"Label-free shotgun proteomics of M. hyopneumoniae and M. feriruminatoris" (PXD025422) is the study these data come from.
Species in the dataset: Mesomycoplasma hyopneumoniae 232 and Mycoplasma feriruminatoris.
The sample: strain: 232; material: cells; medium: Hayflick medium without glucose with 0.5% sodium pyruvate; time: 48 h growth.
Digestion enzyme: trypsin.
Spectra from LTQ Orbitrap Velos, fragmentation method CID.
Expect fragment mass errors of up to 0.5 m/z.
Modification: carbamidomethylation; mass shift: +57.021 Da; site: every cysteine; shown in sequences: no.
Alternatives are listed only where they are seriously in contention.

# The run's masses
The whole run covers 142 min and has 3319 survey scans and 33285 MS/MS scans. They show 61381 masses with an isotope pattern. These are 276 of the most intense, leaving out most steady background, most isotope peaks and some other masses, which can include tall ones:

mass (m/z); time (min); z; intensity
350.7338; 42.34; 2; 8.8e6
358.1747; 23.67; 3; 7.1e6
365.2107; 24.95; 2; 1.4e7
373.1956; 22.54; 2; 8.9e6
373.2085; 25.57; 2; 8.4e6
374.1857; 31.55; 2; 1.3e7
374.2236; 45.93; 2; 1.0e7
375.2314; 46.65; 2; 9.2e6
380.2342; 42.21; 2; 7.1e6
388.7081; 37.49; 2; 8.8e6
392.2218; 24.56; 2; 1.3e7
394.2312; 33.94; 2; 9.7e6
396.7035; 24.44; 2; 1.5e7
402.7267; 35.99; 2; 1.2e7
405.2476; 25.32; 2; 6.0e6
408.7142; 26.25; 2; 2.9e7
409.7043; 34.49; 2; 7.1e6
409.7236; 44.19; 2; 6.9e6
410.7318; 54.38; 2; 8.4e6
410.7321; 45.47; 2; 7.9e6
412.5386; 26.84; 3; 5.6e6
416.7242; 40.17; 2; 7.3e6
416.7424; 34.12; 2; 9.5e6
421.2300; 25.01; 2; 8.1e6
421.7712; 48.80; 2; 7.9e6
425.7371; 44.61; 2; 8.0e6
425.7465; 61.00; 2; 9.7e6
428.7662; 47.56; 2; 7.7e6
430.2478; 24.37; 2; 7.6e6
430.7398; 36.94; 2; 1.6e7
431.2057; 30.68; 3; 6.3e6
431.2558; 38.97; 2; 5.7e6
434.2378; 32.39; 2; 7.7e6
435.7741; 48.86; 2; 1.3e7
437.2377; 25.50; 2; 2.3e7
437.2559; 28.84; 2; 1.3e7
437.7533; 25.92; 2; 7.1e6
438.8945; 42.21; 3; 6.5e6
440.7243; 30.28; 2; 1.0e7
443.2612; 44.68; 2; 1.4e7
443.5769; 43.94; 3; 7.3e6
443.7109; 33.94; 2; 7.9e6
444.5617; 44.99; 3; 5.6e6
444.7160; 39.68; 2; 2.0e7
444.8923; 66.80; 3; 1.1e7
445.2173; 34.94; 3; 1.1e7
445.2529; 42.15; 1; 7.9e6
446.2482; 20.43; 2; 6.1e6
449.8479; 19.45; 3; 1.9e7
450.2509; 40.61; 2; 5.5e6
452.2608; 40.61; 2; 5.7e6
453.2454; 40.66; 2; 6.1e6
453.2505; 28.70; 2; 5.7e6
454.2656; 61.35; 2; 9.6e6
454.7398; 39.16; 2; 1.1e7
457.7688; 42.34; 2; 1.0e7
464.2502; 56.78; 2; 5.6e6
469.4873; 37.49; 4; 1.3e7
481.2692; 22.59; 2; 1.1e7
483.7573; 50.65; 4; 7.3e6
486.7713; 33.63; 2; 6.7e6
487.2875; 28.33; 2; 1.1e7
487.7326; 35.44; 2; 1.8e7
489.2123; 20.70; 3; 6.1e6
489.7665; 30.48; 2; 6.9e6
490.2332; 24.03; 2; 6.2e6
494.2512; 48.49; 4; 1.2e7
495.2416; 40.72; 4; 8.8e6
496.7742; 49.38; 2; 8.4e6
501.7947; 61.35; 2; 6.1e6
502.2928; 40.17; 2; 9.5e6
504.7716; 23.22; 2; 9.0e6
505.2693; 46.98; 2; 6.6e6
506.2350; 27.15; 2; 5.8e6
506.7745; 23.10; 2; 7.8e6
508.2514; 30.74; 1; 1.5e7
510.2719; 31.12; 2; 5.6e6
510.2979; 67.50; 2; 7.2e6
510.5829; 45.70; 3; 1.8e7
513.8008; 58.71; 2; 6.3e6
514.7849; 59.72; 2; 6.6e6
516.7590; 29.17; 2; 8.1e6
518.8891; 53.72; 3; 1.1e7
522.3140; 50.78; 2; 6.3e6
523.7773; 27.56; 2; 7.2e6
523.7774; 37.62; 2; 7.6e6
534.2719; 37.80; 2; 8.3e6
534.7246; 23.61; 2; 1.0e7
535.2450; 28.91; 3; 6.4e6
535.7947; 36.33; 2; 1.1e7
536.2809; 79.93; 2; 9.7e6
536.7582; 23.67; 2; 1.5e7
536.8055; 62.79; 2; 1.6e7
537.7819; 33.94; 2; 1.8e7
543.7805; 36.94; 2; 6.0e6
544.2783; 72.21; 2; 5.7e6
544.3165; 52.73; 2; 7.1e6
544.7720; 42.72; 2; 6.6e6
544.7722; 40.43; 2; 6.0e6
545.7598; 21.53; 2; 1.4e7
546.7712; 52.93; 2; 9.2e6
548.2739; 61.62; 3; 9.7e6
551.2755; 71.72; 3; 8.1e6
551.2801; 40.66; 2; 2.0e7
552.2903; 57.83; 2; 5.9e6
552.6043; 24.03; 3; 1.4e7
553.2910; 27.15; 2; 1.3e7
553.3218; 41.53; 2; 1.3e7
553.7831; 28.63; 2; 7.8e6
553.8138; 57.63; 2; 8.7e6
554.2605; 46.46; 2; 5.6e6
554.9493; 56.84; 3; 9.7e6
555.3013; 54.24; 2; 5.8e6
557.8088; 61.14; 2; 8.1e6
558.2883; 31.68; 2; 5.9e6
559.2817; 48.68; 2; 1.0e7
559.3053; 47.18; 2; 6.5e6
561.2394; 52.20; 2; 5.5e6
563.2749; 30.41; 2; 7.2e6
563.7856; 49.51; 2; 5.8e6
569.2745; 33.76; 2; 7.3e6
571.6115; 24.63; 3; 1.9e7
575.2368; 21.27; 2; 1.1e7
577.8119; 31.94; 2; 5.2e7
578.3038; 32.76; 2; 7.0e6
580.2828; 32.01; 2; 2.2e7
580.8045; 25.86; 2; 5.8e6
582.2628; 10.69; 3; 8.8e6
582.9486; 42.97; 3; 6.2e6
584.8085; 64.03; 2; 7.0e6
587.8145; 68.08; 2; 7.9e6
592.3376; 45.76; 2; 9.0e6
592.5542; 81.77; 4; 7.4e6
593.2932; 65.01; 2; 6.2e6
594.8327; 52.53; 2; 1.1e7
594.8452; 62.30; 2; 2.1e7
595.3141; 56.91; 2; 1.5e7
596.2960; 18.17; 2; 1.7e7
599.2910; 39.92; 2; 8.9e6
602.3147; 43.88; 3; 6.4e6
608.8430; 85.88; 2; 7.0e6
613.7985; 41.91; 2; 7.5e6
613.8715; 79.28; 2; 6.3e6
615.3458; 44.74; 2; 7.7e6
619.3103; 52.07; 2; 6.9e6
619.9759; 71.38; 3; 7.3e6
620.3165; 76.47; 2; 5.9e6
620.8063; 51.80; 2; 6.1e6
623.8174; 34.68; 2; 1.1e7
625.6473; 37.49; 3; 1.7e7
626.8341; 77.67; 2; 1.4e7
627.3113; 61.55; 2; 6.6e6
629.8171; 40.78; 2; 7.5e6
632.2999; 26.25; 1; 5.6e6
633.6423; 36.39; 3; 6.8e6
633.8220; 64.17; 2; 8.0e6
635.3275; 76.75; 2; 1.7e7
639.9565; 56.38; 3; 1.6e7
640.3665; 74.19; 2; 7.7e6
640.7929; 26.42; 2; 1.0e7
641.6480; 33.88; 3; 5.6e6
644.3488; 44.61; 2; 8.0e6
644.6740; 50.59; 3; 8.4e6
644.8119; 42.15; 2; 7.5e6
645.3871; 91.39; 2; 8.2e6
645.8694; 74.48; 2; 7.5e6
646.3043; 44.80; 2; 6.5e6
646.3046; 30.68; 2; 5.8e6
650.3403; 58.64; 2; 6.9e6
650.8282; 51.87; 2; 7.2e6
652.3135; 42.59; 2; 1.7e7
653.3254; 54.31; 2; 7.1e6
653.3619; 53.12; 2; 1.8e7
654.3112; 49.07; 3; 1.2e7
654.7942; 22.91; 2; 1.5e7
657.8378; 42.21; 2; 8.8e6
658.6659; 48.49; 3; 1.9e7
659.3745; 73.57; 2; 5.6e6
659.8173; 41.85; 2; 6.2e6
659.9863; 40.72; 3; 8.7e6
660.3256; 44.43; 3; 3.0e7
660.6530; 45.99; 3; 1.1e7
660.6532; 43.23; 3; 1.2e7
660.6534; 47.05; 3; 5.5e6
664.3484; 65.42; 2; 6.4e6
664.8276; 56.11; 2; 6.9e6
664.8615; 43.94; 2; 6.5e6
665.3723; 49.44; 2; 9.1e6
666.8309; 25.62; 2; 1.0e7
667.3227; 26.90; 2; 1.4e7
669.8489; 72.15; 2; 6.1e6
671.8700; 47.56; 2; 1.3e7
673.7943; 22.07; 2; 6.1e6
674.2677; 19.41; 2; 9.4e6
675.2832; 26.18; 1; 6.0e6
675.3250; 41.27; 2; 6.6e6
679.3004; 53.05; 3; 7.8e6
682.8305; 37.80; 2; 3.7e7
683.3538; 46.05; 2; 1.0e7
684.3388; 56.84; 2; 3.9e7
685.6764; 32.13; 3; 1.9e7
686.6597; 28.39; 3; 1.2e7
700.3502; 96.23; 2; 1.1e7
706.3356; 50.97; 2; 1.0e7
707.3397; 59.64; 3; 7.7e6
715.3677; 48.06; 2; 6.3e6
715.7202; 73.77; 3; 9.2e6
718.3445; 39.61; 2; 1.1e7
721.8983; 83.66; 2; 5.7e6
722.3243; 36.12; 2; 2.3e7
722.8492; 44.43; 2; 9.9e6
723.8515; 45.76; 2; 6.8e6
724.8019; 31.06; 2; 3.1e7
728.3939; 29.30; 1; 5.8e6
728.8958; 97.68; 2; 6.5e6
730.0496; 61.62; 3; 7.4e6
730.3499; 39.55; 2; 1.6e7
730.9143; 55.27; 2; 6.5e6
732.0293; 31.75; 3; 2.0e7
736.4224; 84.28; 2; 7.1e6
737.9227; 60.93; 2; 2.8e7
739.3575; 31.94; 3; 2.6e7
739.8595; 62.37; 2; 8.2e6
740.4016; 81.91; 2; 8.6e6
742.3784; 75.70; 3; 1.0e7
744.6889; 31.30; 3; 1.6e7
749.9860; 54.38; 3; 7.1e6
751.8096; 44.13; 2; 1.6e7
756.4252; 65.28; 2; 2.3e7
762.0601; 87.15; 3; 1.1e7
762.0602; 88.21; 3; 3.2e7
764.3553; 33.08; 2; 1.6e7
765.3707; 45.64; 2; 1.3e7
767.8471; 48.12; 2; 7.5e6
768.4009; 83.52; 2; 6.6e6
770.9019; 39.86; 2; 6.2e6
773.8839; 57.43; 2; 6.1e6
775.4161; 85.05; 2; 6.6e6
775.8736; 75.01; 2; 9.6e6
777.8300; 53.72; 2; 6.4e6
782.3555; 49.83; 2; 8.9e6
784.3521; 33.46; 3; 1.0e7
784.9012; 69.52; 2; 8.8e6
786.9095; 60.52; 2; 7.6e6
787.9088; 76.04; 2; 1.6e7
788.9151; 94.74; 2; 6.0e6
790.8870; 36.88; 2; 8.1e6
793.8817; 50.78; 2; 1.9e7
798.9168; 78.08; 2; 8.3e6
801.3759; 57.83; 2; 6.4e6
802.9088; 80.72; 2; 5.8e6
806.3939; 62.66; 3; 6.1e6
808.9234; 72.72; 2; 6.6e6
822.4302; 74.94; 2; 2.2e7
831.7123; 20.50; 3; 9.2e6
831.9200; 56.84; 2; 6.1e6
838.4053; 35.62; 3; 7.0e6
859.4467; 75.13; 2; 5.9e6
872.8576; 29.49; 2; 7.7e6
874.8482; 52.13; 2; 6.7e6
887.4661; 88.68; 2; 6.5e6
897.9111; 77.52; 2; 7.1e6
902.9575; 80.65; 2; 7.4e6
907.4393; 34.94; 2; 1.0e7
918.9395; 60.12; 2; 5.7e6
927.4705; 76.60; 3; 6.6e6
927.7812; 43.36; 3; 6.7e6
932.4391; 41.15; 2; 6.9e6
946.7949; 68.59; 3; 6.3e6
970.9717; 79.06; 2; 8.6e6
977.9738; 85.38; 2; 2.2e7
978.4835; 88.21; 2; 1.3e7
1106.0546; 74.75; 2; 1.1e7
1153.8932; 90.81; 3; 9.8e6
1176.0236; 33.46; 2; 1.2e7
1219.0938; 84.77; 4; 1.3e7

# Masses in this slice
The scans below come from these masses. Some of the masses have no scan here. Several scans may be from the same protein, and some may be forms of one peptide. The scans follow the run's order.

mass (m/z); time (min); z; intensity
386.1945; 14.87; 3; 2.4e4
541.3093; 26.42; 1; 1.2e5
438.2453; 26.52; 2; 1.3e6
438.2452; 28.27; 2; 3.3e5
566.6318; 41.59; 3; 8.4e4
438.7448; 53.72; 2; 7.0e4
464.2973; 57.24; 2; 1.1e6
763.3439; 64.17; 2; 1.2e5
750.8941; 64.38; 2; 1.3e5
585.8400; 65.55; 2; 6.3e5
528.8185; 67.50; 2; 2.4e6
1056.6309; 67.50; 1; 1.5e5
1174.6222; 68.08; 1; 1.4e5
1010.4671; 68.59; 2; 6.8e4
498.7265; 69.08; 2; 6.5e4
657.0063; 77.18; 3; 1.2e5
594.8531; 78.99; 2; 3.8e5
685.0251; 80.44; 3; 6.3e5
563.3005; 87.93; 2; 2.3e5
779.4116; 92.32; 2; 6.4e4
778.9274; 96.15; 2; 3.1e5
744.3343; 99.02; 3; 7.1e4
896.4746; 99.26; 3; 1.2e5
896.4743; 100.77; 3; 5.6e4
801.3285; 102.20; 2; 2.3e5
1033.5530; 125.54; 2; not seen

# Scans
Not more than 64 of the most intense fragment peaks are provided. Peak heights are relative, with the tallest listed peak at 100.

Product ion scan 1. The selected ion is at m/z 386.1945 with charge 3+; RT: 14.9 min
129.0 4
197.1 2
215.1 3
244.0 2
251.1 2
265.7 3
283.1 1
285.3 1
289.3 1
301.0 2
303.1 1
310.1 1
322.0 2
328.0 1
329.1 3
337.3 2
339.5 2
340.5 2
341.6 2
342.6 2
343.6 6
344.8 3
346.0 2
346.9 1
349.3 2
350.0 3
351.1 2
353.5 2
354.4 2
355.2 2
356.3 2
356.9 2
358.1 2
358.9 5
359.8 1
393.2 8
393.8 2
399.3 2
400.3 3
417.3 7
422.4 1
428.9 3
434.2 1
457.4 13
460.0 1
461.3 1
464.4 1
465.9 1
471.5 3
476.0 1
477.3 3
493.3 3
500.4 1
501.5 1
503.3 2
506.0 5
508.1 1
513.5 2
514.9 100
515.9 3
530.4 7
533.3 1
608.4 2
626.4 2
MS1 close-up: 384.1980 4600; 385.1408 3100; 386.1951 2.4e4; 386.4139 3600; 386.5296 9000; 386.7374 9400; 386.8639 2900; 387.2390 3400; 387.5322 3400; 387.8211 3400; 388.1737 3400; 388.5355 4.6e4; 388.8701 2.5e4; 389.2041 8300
Possible sequences:
1) WGQKGENLPQ [0.95]
From: YqaJ viral recombinase domain-containing protein (mhp235, Q601G7, Mesomycoplasma hyopneumoniae)
Interpreted peaks: 393.2 y7^2; 457.4 y8^2 or b8^2

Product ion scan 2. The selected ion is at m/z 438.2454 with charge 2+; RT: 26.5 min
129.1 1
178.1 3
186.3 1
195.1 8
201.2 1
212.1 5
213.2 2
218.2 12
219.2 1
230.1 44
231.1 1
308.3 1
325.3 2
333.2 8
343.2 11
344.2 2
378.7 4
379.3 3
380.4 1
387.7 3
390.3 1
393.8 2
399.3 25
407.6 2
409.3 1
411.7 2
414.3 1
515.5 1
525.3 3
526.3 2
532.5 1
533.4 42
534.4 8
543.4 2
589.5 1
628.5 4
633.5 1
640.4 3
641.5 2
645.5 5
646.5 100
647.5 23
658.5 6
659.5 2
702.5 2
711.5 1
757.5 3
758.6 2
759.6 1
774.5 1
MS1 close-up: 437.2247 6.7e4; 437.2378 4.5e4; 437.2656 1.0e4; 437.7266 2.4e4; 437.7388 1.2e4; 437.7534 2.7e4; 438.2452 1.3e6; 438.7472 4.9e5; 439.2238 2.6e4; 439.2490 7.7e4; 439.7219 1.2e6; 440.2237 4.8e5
Possible sequences:
1) TQITVN[+0.9840]AK [0.99]
From: Viral histone-like protein (mhp077, Q601X4, Mesomycoplasma hyopneumoniae)
Interpreted peaks: 218.2 y2 +AK; 333.2 y3 +N[+0.9840]; 533.4 y5 +TV; 646.5 y6 +I; 230.1 b2 +TQ; 343.2 b3 +I; 543.4 b5 +TV; 658.5 b6 +N[+0.9840]; 628.5 y6-H2O; 757.5 y7-NH3; 212.1 b2-H2O; 525.3 b5-H2O; 640.4 b6-H2O; 534.4 y5 isotope; 647.5 y6 isotope; 659.5 b6 isotope; 758.6 y7-NH3 isotope

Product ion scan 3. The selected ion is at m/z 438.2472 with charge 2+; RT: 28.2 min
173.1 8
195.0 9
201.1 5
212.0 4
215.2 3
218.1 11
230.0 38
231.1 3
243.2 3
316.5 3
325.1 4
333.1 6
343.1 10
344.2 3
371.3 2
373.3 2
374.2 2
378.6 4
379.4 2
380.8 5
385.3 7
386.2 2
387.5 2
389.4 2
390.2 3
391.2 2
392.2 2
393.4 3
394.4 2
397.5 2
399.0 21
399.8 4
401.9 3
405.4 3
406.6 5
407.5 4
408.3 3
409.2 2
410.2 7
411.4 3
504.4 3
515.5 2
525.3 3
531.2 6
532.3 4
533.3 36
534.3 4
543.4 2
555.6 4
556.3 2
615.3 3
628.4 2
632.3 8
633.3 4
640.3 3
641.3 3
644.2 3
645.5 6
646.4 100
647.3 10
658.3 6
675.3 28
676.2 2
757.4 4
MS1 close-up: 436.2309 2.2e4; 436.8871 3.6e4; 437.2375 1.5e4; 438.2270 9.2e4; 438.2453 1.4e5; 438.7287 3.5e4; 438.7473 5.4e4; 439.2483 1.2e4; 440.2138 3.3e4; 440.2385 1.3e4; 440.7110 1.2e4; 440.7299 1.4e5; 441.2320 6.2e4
Same precursor as scan 2, but 2 min later. Shared peaks include scan 2's b2, b3, b6, y2, y3, y5 and y6.
Possible sequences:
1) TQITVN[+0.9840]AK [0.99]
From: Viral histone-like protein (mhp077, Q601X4, Mesomycoplasma hyopneumoniae)
Interpreted peaks: 218.1 y2 +AK; 333.1 y3 +N[+0.9840]; 533.3 y5 +TV; 646.4 y6 +I; 230.0 b2 +TQ; 343.1 b3 +I; 658.3 b6 +TVN[+0.9840]; 201.1 y2-NH3; 628.4 y6-H2O; 757.4 y7-NH3; 212.0 b2-H2O; 325.1 b3-H2O; 525.3 b5-H2O; 640.3 b6-H2O; 534.3 y5 isotope; 647.3 y6 isotope

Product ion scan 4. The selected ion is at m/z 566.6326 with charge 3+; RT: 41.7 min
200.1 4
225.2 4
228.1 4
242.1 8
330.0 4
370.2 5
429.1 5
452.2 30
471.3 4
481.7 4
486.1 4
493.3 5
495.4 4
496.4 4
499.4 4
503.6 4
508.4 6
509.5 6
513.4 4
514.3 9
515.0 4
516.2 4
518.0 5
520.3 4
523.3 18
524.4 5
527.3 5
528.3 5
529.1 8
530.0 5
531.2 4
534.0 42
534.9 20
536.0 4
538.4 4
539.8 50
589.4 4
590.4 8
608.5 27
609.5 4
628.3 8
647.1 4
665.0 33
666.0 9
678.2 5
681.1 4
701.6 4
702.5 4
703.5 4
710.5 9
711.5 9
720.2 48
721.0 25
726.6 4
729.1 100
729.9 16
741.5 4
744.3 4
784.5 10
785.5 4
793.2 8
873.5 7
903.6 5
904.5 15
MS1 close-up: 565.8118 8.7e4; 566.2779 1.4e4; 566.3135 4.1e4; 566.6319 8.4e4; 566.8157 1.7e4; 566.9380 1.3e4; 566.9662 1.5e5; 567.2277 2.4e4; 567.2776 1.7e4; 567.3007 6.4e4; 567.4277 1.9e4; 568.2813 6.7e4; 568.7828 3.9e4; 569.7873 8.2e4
Possible sequences:
1) IQQITSGNDITGHSVK [0.99]
From: Protein RecA (recA, Q602A9, Mesomycoplasma hyopneumoniae)
Interpreted peaks: 527.3 y5; 628.3 y6 +T; 741.5 y7 +I; 514.3 y10^2 +GND; 608.5 y12^2 +TS; 665.0 y13^2 +I; 729.1 y14^2 +Q; 793.2 y15^2 +Q; 529.1 y15^3; 242.1 b2 +IQ; 370.2 b3 +Q; 452.2 y4-H2O

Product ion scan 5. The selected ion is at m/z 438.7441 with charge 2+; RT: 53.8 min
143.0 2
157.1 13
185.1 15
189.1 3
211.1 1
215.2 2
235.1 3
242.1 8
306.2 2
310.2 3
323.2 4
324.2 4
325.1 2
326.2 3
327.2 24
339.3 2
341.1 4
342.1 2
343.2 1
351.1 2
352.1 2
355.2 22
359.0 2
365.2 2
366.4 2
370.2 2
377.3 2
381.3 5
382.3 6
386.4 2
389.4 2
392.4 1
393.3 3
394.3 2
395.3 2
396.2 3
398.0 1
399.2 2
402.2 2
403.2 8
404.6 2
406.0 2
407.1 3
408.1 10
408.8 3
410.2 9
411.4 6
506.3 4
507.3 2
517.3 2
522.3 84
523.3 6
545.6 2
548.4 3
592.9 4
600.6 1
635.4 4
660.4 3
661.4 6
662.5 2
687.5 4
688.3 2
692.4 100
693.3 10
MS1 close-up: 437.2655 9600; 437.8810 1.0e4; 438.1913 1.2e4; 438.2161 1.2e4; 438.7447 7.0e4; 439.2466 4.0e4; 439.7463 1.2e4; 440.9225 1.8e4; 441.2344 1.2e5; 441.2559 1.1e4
Possible sequences:
1) ALGIPYDK [0.95]
From: Sugar ABC transporter permease protein (mhp626, Q5ZZT1, Mesomycoplasma hyopneumoniae)
Interpreted peaks: 522.3 y4; 635.4 y5 +I; 692.4 y6 +G; 403.2 y7^2 +L; 185.1 b2 +AL; 242.1 b3 +G; 355.2 b4 +I; 408.1 y3-NH3; 157.1 a2; 327.2 a4; 523.3 y4 isotope; 693.3 y6 isotope

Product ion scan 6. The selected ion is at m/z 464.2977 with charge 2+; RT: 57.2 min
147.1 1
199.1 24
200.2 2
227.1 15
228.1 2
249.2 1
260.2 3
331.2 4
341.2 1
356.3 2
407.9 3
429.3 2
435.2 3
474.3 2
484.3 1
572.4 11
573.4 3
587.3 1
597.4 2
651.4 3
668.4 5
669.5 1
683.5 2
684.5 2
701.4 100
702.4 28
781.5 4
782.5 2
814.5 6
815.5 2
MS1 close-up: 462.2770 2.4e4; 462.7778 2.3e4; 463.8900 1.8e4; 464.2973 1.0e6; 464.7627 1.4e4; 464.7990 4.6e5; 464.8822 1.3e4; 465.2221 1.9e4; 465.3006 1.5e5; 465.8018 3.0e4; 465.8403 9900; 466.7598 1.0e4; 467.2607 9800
Possible sequences:
1) LIEQIAIK [0.99]
From: Viral histone-like protein (mhp077, Q601X4, Mesomycoplasma hyopneumoniae)
Interpreted peaks: 147.1 y1 +K; 260.2 y2 +I; 331.2 y3 +A; 572.4 y5 +QI; 701.4 y6 +E; 814.5 y7 +I; 407.9 y7^2; 227.1 b2 +LI; 356.3 b3 +E; 484.3 b4 +Q; 597.4 b5 +I; 668.4 b6 +A; 781.5 b7 +I; 651.4 b6-NH3; 199.1 a2; 573.4 y5 isotope; 669.5 b6 isotope; 702.4 y6 isotope; 782.5 b7 isotope; 815.5 y7 isotope

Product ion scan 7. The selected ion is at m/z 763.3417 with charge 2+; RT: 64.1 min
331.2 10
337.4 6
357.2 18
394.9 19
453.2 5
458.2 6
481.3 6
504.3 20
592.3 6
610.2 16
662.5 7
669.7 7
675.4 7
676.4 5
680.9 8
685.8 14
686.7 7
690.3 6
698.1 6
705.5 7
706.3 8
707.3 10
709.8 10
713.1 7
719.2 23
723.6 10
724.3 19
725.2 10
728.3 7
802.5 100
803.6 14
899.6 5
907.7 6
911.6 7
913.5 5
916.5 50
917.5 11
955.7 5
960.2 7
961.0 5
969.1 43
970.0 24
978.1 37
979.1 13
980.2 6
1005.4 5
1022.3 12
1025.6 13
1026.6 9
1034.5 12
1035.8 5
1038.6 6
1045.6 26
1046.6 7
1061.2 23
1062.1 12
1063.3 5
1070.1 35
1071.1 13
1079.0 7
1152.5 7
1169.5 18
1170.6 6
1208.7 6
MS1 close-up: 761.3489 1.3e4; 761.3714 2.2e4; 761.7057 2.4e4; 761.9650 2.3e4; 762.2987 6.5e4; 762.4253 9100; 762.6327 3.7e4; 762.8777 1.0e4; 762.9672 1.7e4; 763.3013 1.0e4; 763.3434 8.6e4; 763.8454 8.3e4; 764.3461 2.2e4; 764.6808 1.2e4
Possible sequences:
1) DSDYENPSNFPIK [0.99]
From: YqaJ viral recombinase domain-containing protein (mhp235, Q601G7, Mesomycoplasma hyopneumoniae)
Interpreted peaks: 357.2 y3 +PIK; 504.3 y4 +F; 705.5 y6 +SN; 802.5 y7 +P; 916.5 y8 +N; 1045.6 y9 +E; 1208.7 y10 +Y; 662.5 y11^2 +D; 481.3 b4; 610.2 b5 +E; 724.3 b6 +N; 1022.3 b9 +PSN; 1169.5 b10 +F; 592.3 b5-H2O; 707.3 b6-NH3; 1005.4 b9-NH3; 1152.5 b10-NH3; 453.2 a4; 706.3 b6-H2O or y12^2; 725.2 b6 isotope; 803.6 y7 isotope; 917.5 y8 isotope; 1046.6 y9 isotope; 1170.6 b10 isotope

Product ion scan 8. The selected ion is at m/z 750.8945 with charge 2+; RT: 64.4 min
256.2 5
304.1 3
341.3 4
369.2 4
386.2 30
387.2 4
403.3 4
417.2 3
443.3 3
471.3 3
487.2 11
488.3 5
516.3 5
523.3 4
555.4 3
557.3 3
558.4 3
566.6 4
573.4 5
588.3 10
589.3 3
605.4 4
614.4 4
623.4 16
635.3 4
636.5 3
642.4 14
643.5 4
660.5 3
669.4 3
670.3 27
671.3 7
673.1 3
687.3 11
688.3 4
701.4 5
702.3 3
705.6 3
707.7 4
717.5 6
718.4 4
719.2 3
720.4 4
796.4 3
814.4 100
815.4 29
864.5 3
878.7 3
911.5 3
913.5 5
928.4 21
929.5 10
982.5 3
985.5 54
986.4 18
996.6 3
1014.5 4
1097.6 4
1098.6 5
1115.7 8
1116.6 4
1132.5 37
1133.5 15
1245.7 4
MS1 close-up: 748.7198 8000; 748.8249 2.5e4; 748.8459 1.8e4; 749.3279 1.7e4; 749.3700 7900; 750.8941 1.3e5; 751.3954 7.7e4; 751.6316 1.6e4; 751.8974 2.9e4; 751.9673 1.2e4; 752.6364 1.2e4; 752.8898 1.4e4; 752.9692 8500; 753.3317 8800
Possible sequences:
1) VGVIFGNPETTPGGR [0.99]
From: Protein RecA (recA, Q602A9, Mesomycoplasma hyopneumoniae)
Interpreted peaks: 386.2 y4; 487.2 y5 +T; 588.3 y6 +T; 814.4 y8 +PE; 928.4 y9 +N; 985.5 y10 +G; 1132.5 y11 +F; 1245.7 y12 +I; 623.4 y12^2; 701.4 y14^2 +GV; 256.2 b3 +VGV; 516.3 b5 +IF; 573.4 b6 +G; 687.3 b7 +N; 913.5 b9 +PE; 1014.5 b10 +T; 796.4 y8-H2O; 555.4 b6-H2O; 669.4 b7-H2O; 670.3 b7-NH3; 996.6 b10-H2O; 1097.6 b11-H2O; 1098.6 b11-NH3; 341.3 a4; 387.2 y4 isotope; 589.3 y6 isotope; 671.3 b7-NH3 isotope; 688.3 b7 isotope; 815.4 y8 isotope; 929.5 y9 isotope; 986.4 y10 isotope; 1133.5 y11 isotope

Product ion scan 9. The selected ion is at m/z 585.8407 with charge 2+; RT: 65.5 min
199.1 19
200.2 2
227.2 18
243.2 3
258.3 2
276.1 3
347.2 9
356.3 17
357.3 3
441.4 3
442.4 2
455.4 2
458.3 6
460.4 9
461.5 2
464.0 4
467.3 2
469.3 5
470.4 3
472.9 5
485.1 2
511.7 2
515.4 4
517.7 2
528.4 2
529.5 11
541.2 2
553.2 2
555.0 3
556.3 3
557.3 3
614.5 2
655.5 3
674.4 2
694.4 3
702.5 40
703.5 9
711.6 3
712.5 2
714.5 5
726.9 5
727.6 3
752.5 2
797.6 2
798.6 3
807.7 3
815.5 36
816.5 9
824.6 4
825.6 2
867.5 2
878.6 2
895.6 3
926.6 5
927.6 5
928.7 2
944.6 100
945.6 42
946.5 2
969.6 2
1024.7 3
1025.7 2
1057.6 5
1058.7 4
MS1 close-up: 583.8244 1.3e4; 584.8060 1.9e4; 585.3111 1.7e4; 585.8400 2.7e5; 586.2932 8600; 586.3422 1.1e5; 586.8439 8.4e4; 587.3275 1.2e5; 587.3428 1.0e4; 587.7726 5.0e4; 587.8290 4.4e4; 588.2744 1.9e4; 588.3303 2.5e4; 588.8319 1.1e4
Possible sequences:
1) IIELNQLAEK [0.99]
From: Glycine cleavage system H protein (mhp325, Q600X8, Mesomycoplasma hyopneumoniae)
Interpreted peaks: 276.1 y2 +EK; 347.2 y3 +A; 460.4 y4 +L; 702.5 y6 +NQ; 815.5 y7 +L; 944.6 y8 +E; 472.9 y8^2; 1057.6 y9 +I; 529.5 y9^2; 227.2 b2 +II; 356.3 b3 +E; 469.3 b4 +L; 711.6 b6 +NQ; 824.6 b7 +L; 895.6 b8 +A; 1024.7 b9 +E; 798.6 y7-NH3; 926.6 y8-H2O; 694.4 b6-NH3; 878.6 b8-NH3; 199.1 a2; 441.4 a4; 357.3 b3 isotope; 461.5 y4 isotope; 703.5 y6 isotope; 816.5 y7 isotope; 825.6 b7 isotope; 945.6 y8 isotope; 1025.7 b9 isotope; 1058.7 y9 isotope

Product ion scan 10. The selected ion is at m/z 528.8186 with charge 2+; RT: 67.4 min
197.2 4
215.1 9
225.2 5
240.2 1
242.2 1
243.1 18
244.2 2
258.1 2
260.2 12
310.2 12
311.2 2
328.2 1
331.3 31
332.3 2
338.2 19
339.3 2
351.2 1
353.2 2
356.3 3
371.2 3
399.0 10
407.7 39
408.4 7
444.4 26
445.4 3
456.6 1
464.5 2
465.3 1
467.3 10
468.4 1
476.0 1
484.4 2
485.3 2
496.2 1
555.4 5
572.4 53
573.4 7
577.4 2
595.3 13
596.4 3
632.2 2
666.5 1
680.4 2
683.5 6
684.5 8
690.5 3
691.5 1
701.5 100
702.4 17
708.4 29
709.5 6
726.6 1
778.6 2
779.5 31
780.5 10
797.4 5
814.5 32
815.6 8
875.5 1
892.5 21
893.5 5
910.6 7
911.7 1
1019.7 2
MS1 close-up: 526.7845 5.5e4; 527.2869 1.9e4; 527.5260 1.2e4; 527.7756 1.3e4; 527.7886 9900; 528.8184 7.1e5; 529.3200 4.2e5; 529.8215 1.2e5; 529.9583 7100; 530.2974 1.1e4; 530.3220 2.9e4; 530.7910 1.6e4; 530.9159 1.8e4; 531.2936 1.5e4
Against scan 6, the neutral mass is about 129.04 Da heavier. The peaks in common include scan 6's y2, y3, y5, y6, y7 and y7^2. Moved by the same mass: scan 6's b2 to 356.3 (b3 here), b3 to 485.3 (b4 here), b6 to 797.4 (b7 here).
Possible sequences:
1) ELIEQIAIK [0.99]
From: Viral histone-like protein (mhp077, Q601X4, Mesomycoplasma hyopneumoniae)
Interpreted peaks: 260.2 y2 +IK; 331.3 y3 +A; 444.4 y4 +I; 572.4 y5 +Q; 701.5 y6 +E; 814.5 y7 +I; 407.7 y7^2; 464.5 y8^2 +L; 243.1 b2 +EL; 356.3 b3 +I; 485.3 b4 +E; 797.4 b7 +QIA; 555.4 y5-NH3; 683.5 y6-H2O; 684.5 y6-NH3; 399.0 y7-H2O^2; 225.2 b2-H2O; 338.2 b3-H2O; 467.3 b4-H2O; 595.3 b5-H2O; 708.4 b6-H2O; 779.5 b7-H2O; 892.5 b8-H2O; 215.1 a2; 445.4 y4 isotope; 468.4 b4-H2O isotope; 573.4 y5 isotope; 702.4 y6 isotope; 815.6 y7 isotope

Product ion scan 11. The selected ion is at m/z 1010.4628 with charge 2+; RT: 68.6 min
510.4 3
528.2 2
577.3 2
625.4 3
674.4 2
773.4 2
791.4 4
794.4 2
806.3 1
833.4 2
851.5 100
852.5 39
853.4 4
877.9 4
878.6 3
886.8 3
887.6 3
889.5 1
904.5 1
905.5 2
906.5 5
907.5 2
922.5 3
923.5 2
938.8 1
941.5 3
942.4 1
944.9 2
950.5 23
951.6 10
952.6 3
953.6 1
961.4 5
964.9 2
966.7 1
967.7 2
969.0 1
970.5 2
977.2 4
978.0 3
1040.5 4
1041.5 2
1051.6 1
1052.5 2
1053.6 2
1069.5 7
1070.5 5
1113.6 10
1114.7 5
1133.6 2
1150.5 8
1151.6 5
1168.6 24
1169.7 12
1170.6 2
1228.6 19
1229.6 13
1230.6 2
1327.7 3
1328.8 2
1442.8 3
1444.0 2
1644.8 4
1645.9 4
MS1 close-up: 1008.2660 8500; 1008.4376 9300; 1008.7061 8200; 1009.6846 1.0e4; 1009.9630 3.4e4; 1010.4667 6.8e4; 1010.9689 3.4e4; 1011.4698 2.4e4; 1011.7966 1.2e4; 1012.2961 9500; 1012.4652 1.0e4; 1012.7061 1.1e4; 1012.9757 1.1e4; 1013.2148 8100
Possible sequences: unidentified

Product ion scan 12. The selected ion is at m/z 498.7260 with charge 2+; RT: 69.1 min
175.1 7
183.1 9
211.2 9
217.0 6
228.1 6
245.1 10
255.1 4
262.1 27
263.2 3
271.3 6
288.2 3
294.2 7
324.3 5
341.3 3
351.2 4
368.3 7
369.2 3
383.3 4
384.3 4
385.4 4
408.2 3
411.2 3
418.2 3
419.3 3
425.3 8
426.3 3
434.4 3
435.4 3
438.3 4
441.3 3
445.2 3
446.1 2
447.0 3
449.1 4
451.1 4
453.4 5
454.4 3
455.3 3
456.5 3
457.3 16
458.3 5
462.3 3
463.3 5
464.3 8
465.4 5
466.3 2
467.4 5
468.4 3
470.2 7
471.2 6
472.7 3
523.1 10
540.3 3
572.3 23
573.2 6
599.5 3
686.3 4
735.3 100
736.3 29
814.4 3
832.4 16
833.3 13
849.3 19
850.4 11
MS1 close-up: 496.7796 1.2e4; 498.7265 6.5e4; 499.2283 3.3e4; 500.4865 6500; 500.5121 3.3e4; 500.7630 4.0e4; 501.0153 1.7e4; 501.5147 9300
Possible sequences:
1) FNYDYFK [0.99]
From: YqaJ viral recombinase domain-containing protein (mhp235, Q601G7, Mesomycoplasma hyopneumoniae)
Interpreted peaks: 294.2 y2 +FK; 457.3 y3 +Y; 572.3 y4 +D; 735.3 y5 +Y; 849.3 y6 +N; 262.1 b2 +FN; 425.3 b3 +Y; 540.3 b4 +D; 245.1 b2-NH3; 408.2 b3-NH3; 686.3 b5-NH3; 832.4 y6-NH3 or b6-H2O; 426.3 b3 isotope; 458.3 y3 isotope; 573.2 y4 isotope; 736.3 y5 isotope

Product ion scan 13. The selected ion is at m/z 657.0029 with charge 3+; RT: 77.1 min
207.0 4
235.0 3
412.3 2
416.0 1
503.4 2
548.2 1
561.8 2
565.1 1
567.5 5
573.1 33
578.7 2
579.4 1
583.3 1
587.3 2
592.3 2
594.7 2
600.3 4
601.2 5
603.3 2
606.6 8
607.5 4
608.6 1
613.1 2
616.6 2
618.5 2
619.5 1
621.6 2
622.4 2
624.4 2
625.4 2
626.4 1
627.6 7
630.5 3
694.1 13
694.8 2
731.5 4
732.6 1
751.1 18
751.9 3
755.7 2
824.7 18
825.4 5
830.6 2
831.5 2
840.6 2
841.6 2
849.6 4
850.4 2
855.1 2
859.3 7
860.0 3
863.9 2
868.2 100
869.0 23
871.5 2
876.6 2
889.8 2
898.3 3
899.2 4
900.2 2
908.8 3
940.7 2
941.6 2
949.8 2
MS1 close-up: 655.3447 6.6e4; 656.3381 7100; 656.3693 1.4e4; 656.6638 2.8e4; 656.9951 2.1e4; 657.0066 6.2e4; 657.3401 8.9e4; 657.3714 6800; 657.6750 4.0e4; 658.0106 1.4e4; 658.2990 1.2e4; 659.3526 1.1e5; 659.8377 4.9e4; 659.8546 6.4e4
Possible sequences:
1) AYSFNVNSQQVLDDIKK [0.95]
From: YqaJ viral recombinase domain-containing protein (mhp235, Q601G7, Mesomycoplasma hyopneumoniae)
Interpreted peaks: 503.4 y4; 731.5 y6 +LD; 830.6 y7 +V; 694.1 y12^2; 751.1 y13^2 +N; 824.7 y14^2 +F; 868.2 y15^2 +S; 573.1 y15-H2O^3; 732.6 y6 isotope

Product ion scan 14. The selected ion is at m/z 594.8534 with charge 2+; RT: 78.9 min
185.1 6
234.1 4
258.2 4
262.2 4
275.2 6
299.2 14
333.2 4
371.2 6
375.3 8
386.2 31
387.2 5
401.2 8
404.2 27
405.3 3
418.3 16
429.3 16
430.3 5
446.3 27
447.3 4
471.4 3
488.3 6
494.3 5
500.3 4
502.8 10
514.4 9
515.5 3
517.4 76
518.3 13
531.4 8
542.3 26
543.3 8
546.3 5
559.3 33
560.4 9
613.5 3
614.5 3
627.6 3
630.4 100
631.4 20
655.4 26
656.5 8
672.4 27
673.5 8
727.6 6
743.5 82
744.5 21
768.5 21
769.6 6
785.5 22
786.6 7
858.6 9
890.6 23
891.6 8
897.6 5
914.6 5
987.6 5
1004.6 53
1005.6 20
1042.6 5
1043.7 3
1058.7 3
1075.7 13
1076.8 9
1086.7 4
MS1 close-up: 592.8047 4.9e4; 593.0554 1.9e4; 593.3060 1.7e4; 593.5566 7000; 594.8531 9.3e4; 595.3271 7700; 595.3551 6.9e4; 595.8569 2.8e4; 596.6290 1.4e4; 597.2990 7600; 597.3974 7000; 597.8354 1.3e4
Possible sequences:
1) IANFLIIEQK [0.99]
From: Glycine cleavage system H protein (mhp325, Q600X8, Mesomycoplasma hyopneumoniae)
Interpreted peaks: 275.2 y2 +QK; 404.2 y3 +E; 517.4 y4 +I; 630.4 y5 +I; 743.5 y6 +L; 890.6 y7 +F; 1004.6 y8 +N; 502.8 y8^2; 1075.7 y9 +A; 185.1 b2 +IA; 299.2 b3 +N; 446.3 b4 +F; 559.3 b5 +L; 672.4 b6 +I; 785.5 b7 +I; 914.6 b8 +E; 1042.6 b9 +Q; 258.2 y2-NH3; 386.2 y3-H2O; 500.3 y4-NH3; 613.5 y5-NH3; 987.6 y8-NH3; 1058.7 y9-NH3; 429.3 b4-NH3; 542.3 b5-NH3; 655.4 b6-NH3; 768.5 b7-NH3; 897.6 b8-NH3; 418.3 a4; 531.4 a5; 405.3 y3 isotope; 430.3 b4-NH3 isotope; 447.3 b4 isotope; 518.3 y4 isotope; 543.3 b5-NH3 isotope; 560.4 b5 isotope; 631.4 y5 isotope; 656.5 b6-NH3 isotope; 673.5 b6 isotope; 744.5 y6 isotope; 769.6 b7-NH3 isotope; 786.6 b7 isotope; 891.6 y7 isotope; 1005.6 y8 isotope; 1043.7 b9 isotope; 1076.8 y9 isotope

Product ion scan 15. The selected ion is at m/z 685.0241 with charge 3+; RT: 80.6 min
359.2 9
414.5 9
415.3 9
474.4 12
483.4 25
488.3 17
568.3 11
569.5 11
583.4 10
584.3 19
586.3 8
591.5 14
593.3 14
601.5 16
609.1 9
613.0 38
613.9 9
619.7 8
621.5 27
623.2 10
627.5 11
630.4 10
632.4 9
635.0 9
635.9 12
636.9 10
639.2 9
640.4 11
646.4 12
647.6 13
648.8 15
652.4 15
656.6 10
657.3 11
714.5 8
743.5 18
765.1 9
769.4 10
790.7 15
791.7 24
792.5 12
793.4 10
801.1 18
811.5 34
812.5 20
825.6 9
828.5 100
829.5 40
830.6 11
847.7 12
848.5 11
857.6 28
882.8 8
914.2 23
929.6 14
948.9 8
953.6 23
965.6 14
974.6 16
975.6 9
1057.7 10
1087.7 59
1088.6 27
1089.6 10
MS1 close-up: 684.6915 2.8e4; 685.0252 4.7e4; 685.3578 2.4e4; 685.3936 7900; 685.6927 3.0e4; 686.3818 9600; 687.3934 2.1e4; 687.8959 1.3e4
Possible sequences: no peptide assigned

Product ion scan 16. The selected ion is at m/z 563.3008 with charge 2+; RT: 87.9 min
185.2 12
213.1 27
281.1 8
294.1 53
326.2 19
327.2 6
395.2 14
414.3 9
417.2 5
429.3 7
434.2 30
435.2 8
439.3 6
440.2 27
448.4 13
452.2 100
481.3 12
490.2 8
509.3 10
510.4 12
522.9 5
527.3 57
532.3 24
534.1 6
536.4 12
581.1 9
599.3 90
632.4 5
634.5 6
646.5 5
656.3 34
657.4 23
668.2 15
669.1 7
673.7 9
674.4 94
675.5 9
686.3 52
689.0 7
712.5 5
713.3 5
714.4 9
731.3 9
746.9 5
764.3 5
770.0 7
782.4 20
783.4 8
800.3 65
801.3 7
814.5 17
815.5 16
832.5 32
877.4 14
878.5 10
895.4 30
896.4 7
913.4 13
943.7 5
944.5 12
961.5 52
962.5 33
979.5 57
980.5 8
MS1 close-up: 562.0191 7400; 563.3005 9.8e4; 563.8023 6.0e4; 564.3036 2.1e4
Possible sequences:
1) LVINSFGTFQ [0.99]
From: Viral histone-like protein (mhp077, Q601X4, Mesomycoplasma hyopneumoniae)
Interpreted peaks: 294.1 y2 +FQ; 395.2 y3 +T; 452.2 y4 +G; 599.3 y5 +F; 686.3 y6 +S; 800.3 y7 +N; 913.4 y8 +I; 213.1 b2 +LV; 326.2 b3 +I; 440.2 b4 +N; 527.3 b5 +S; 674.4 b6 +F; 731.3 b7 +G; 832.5 b8 +T; 979.5 b9 +F; 434.2 y4-H2O; 509.3 b5-H2O; 656.3 b6-H2O; 714.4 b7-NH3; 814.5 b8-H2O; 185.2 a2; 675.5 b6 isotope; 801.3 y7 isotope; 980.5 b9 isotope

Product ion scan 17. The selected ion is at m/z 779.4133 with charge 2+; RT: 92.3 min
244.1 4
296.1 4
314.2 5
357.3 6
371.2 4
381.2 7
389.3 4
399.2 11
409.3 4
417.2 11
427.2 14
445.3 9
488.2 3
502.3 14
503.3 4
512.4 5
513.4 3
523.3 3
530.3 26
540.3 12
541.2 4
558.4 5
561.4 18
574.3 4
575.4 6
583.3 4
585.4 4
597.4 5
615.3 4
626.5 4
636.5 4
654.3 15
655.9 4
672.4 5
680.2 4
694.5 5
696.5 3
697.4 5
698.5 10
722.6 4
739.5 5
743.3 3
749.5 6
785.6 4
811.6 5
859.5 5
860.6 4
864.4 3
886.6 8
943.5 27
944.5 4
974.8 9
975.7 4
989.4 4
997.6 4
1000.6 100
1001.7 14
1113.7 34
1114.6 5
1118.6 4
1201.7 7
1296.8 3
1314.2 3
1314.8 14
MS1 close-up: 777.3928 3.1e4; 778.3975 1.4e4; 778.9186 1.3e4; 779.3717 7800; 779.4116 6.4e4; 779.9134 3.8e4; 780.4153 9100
Possible sequences:
1) EDSIIGGIPDGFIPK [0.99]
From: YqaJ viral recombinase domain-containing protein (mhp235, Q601G7, Mesomycoplasma hyopneumoniae)
Interpreted peaks: 244.1 y2 +PK; 357.3 y3 +I; 561.4 y5 +GF; 886.6 y8 +IPD; 943.5 y9 +G; 1000.6 y10 +G; 1113.7 y11 +I; 445.3 b4; 558.4 b5 +I; 615.3 b6 +G; 672.4 b7 +G; 997.6 b10 +IPD; 1201.7 b12 +GF; 1314.8 b13 +I; 314.2 b3-H2O; 427.2 b4-H2O; 540.3 b5-H2O; 597.4 b6-H2O; 654.3 b7-H2O; 417.2 a4; 530.3 a5; 541.2 b5-H2O isotope; 944.5 y9 isotope; 1001.7 y10 isotope; 1114.6 y11 isotope

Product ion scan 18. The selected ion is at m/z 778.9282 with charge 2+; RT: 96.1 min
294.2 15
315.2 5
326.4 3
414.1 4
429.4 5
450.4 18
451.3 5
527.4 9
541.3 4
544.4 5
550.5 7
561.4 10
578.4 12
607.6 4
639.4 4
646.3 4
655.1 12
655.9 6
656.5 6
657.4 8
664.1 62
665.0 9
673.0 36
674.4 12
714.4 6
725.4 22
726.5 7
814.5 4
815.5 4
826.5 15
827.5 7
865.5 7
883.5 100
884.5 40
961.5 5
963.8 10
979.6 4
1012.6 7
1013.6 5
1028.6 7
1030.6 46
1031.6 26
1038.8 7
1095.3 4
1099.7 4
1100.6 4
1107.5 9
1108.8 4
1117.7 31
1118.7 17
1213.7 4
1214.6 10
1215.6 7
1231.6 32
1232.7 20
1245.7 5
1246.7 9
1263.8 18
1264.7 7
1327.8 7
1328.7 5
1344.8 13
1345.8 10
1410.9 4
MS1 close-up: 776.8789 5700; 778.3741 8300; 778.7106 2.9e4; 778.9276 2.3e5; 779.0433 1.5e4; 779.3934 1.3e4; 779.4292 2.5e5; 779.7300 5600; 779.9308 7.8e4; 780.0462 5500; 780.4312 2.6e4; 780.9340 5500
Against scan 16, this peptide measures about 431.25 Da heavier. The peaks in common include scan 16's b3, b5, b6 and b9. Shifted by that mass: that scan's b8 to 1263.8 (b12 here), y2 to 725.4 (y6 here), y3 to 826.5 (y7 here), y4 to 883.5 (y8 here), y5 to 1030.6 (y9 here).
Possible sequences:
1) LVINSFGTFQGVFK [0.99]
From: Viral histone-like protein (mhp077, Q601X4, Mesomycoplasma hyopneumoniae)
Interpreted peaks: 294.2 y2 +FK; 450.4 y4 +GV; 578.4 y5 +Q; 725.4 y6 +F; 826.5 y7 +T; 883.5 y8 +G; 1030.6 y9 +F; 1117.7 y10 +S; 1231.6 y11 +N; 1344.8 y12 +I; 673.0 y12^2; 326.4 b3 +LVI; 527.4 b5 +NS; 674.4 b6 +F; 979.6 b9 +GTF; 1107.5 b10 +Q; 1263.8 b12 +GV; 1410.9 b13 +F; 561.4 y5-NH3; 865.5 y8-H2O; 1012.6 y9-H2O; 1099.7 y10-H2O; 1213.7 y11-H2O; 1214.6 y11-NH3; 664.1 y12-H2O^2; 656.5 b6-H2O; 657.4 b6-NH3; 714.4 b7-NH3; 814.5 b8-H2O; 961.5 b9-H2O; 1245.7 b12-H2O; 1246.7 b12-NH3; 646.3 a6; 451.3 y4 isotope; 726.5 y6 isotope; 827.5 y7 isotope; 884.5 y8 isotope; 1031.6 y9 isotope; 1118.7 y10 isotope; 1215.6 y11-NH3 isotope; 1232.7 y11 isotope; 1264.7 b12 isotope; 1345.8 y12 isotope

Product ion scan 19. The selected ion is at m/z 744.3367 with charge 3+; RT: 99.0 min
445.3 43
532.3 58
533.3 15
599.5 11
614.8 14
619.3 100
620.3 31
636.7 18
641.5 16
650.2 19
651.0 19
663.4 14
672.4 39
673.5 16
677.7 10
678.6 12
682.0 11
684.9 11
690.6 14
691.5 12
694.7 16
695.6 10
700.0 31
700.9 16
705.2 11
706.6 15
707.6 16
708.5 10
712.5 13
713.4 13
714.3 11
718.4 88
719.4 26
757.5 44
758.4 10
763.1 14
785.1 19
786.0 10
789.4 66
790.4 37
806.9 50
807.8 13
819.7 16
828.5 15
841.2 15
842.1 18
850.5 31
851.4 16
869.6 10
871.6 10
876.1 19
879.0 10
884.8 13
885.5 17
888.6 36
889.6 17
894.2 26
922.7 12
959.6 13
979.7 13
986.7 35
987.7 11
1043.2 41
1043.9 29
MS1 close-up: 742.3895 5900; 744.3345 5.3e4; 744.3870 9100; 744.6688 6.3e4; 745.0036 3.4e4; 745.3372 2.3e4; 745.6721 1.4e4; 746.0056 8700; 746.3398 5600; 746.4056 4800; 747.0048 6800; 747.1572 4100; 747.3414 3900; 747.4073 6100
Possible sequences: unidentified

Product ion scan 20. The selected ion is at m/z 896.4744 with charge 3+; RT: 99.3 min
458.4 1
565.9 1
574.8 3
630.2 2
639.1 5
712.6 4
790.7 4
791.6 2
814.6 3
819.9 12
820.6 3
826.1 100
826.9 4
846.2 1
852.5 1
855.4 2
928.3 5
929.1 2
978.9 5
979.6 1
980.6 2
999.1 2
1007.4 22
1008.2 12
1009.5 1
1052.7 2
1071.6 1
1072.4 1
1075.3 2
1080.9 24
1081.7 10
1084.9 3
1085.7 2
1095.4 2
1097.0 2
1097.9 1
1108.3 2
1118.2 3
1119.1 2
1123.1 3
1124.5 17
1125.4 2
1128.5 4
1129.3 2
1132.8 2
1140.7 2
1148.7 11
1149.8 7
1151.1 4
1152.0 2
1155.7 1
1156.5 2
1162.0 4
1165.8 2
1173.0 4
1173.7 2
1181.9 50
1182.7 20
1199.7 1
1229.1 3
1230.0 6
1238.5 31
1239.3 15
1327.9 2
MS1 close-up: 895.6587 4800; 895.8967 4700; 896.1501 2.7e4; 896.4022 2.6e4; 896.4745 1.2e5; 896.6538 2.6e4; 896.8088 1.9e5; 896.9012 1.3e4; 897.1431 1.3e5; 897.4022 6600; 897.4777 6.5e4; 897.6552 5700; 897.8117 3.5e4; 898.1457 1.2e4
Possible sequences:
1) LVINSFGTFQ[+0.9840]GVFKPASSSFNPLTK [0.80]
2) LVINSFGTFQGVFKPASSSFN[+0.9840]PLTK [0.05]
Same sequence; the site is what is uncertain.
From: Viral histone-like protein (mhp077, Q601X4, Mesomycoplasma hyopneumoniae)
Interpreted peaks for the leading candidate: 980.6 y9; 1148.7 y11 +PA; 574.8 y11^2; 639.1 y12^2 +K; 712.6 y13^2 +F; 790.7 y15^2 +GV; 1007.4 y19^2; 1080.9 y20^2 +F; 1124.5 y21^2 +S; 1181.9 y22^2 +N; 1238.5 y23^2 +I; 826.1 y23^3; 1165.8 b11; 1229.1 y23-H2O^2; 819.9 y23-H2O^3; 814.6 b8-H2O; 1149.8 y11 isotope

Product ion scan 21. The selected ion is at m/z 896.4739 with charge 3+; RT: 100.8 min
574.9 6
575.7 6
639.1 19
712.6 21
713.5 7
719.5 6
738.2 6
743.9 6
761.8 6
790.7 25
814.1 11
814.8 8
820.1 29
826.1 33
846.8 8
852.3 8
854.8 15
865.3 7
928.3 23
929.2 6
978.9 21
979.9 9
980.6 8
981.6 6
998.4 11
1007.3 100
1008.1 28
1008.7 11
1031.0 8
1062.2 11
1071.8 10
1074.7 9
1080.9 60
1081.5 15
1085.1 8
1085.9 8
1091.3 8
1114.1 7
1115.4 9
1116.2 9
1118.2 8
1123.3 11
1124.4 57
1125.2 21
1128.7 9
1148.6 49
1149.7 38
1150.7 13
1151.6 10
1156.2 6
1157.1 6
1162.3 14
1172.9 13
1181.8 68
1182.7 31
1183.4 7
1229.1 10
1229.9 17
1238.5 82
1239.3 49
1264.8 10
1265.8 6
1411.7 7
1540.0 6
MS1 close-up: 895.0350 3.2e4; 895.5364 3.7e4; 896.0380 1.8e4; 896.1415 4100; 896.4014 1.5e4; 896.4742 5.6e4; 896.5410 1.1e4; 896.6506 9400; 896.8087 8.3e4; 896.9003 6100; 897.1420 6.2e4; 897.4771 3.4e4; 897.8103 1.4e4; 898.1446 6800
Possible sequences:
1) LVINSFGTFQ[+0.9840]GVFKPASSSFNPLTK [0.80]
2) LVIN[+0.9840]SFGTFQGVFKPASSSFNPLTK [0.05]
Same sequence; the site is what is uncertain.
From: Viral histone-like protein (mhp077, Q601X4, Mesomycoplasma hyopneumoniae)
Interpreted peaks for the leading candidate: 719.5 y6; 1148.6 y11; 574.9 y11^2; 639.1 y12^2 +K; 712.6 y13^2 +F; 790.7 y15^2 +GV; 928.3 y17^2 +FQ[+0.9840]; 978.9 y18^2 +T; 1007.3 y19^2 +G; 1080.9 y20^2 +F; 1124.4 y21^2 +S; 1181.8 y22^2 +N; 1238.5 y23^2 +I; 826.1 y23^3; 1264.8 b12; 1411.7 b13 +F; 1540.0 b14 +K; 1229.1 y23-H2O^2; 854.8 b16^2 or y16^2; 1115.4 b21^2 or y21-H2O^2; 1149.7 y11 isotope; 1265.8 b12 isotope

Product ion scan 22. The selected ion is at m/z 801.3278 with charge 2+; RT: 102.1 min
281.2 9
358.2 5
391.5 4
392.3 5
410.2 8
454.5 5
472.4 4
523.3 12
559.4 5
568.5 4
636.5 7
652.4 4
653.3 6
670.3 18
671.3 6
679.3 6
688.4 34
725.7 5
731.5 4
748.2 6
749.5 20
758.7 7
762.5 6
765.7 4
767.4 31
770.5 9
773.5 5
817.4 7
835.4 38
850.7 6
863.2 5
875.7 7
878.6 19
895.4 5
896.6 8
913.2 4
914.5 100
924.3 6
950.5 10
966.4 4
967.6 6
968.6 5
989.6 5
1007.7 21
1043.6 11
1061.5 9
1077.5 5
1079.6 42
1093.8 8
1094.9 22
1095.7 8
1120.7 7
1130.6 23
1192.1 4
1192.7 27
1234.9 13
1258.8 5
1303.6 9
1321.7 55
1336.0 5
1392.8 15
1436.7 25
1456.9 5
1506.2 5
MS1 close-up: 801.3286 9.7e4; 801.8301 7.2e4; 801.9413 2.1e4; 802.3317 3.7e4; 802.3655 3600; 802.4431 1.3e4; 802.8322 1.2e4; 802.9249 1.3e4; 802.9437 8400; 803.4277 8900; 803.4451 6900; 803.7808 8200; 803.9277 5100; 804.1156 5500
Possible sequences:
1) DIDQSEFDELEDF [0.99]
From: Glycine cleavage system H protein (mhp325, Q600X8, Mesomycoplasma hyopneumoniae)
Interpreted peaks: 281.2 y2 +DF; 410.2 y3 +E; 523.3 y4 +L; 652.4 y5 +E; 767.4 y6 +D; 914.5 y7 +F; 1043.6 y8 +E; 1130.6 y9 +S; 1258.8 y10 +Q; 472.4 b4; 559.4 b5 +S; 688.4 b6 +E; 835.4 b7 +F; 950.5 b8 +D; 1079.6 b9 +E; 1192.7 b10 +L; 1321.7 b11 +E; 1436.7 b12 +D; 392.3 y3-H2O; 749.5 y6-H2O; 896.6 y7-H2O; 454.5 b4-H2O; 670.3 b6-H2O; 817.4 b7-H2O; 1061.5 b9-H2O; 1303.6 b11-H2O

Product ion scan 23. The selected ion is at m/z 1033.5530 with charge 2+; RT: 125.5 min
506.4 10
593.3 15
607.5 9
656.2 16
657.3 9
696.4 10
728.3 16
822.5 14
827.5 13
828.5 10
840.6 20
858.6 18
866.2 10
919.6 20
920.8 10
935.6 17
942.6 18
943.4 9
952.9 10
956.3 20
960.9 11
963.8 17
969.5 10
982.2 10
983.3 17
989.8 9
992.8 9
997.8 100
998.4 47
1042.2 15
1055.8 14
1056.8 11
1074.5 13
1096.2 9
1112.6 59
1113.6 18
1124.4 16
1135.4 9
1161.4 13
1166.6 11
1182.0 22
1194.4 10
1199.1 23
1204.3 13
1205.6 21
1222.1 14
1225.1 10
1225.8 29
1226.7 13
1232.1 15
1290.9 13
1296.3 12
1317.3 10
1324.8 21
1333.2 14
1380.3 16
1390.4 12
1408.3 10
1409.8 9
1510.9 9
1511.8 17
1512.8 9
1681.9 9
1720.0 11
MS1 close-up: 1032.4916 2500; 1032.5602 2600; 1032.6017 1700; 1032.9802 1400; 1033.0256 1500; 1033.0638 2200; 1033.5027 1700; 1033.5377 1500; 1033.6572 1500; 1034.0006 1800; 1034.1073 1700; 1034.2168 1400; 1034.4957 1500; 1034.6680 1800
Possible sequences:
1) IGGTLIGEVLGLDSFSSPFR as its M+1 isotope [0.99]
From: YqaJ viral recombinase domain-containing protein (mhp235, Q601G7, Mesomycoplasma hyopneumoniae)
Interpreted peaks: 506.4 y4; 593.3 y5 +S; 827.5 y7 +SF; 942.6 y8 +D; 1055.8 y9 +L; 1112.6 y10 +G; 1225.8 y11 +L; 1324.8 y12 +V; 1510.9 y14 +GE; 919.6 y17^2 +TLI; 840.6 b9; 1720.0 y16-NH3; 822.5 b9-H2O; 935.6 b10-H2O; 943.4 y8 isotope; 1056.8 y9 isotope; 1113.6 y10 isotope; 1226.7 y11 isotope

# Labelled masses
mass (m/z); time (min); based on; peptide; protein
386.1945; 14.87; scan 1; WGQKGENLPQ; mhp235
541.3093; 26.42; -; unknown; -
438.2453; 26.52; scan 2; TQITVN[+0.9840]AK; mhp077
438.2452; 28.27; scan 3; TQITVN[+0.9840]AK; mhp077
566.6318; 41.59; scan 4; IQQITSGNDITGHSVK; recA
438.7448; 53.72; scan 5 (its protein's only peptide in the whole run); ALGIPYDK; mhp626 (rests on one peptide)
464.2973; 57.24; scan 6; LIEQIAIK; mhp077
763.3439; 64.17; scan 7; DSDYENPSNFPIK; mhp235
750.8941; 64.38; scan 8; VGVIFGNPETTPGGR; recA
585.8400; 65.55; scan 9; IIELNQLAEK; mhp325
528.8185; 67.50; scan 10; ELIEQIAIK; mhp077
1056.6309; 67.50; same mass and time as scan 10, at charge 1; ELIEQIAIK; mhp077
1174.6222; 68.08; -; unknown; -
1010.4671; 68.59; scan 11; unknown; -
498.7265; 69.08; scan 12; FNYDYFK; mhp235
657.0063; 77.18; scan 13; AYSFNVNSQQVLDDIKK; mhp235
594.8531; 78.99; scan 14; IANFLIIEQK; mhp325
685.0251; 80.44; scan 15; unknown; -
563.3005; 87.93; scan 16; LVINSFGTFQ; mhp077
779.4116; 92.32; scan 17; EDSIIGGIPDGFIPK; mhp235
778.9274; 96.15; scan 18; LVINSFGTFQGVFK; mhp077
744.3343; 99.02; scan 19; unknown; -
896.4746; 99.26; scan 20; LVINSFGTFQ[+0.9840]GVFKPASSSFNPLTK (site uncertain); mhp077
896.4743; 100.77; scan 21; LVINSFGTFQ[+0.9840]GVFKPASSSFNPLTK (site uncertain); mhp077
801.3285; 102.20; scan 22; DIDQSEFDELEDF; mhp325
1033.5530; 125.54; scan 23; IGGTLIGEVLGLDSFSSPFR as its M+1 isotope; mhp235

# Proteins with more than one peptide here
- Scans 1, 7, 12, 13, 17 and 23: 6 peptides of YqaJ viral recombinase domain-containing protein (mhp235, Q601G7, Mesomycoplasma hyopneumoniae). These scans cover residues 46-65, 113-134, 152-161, 188-200 and 206-222 of its 270 residues.
- Scans 2, 3, 6, 10, 16, 18, 20 and 21: 6 peptides of Viral histone-like protein (mhp077, Q601X4, Mesomycoplasma hyopneumoniae). These scans cover residues 11-19 and 48-80 of its 96 residues.
- Scans 4 and 8: 2 peptides of Protein RecA (recA, Q602A9, Mesomycoplasma hyopneumoniae). These scans cover residues 199-213 and 228-243 of its 337 residues.
- Scans 9, 14 and 22: 3 peptides of Glycine cleavage system H protein (mhp325, Q600X8, Mesomycoplasma hyopneumoniae). These scans cover residues 4-13, 69-78 and 98-110 of its 110 residues.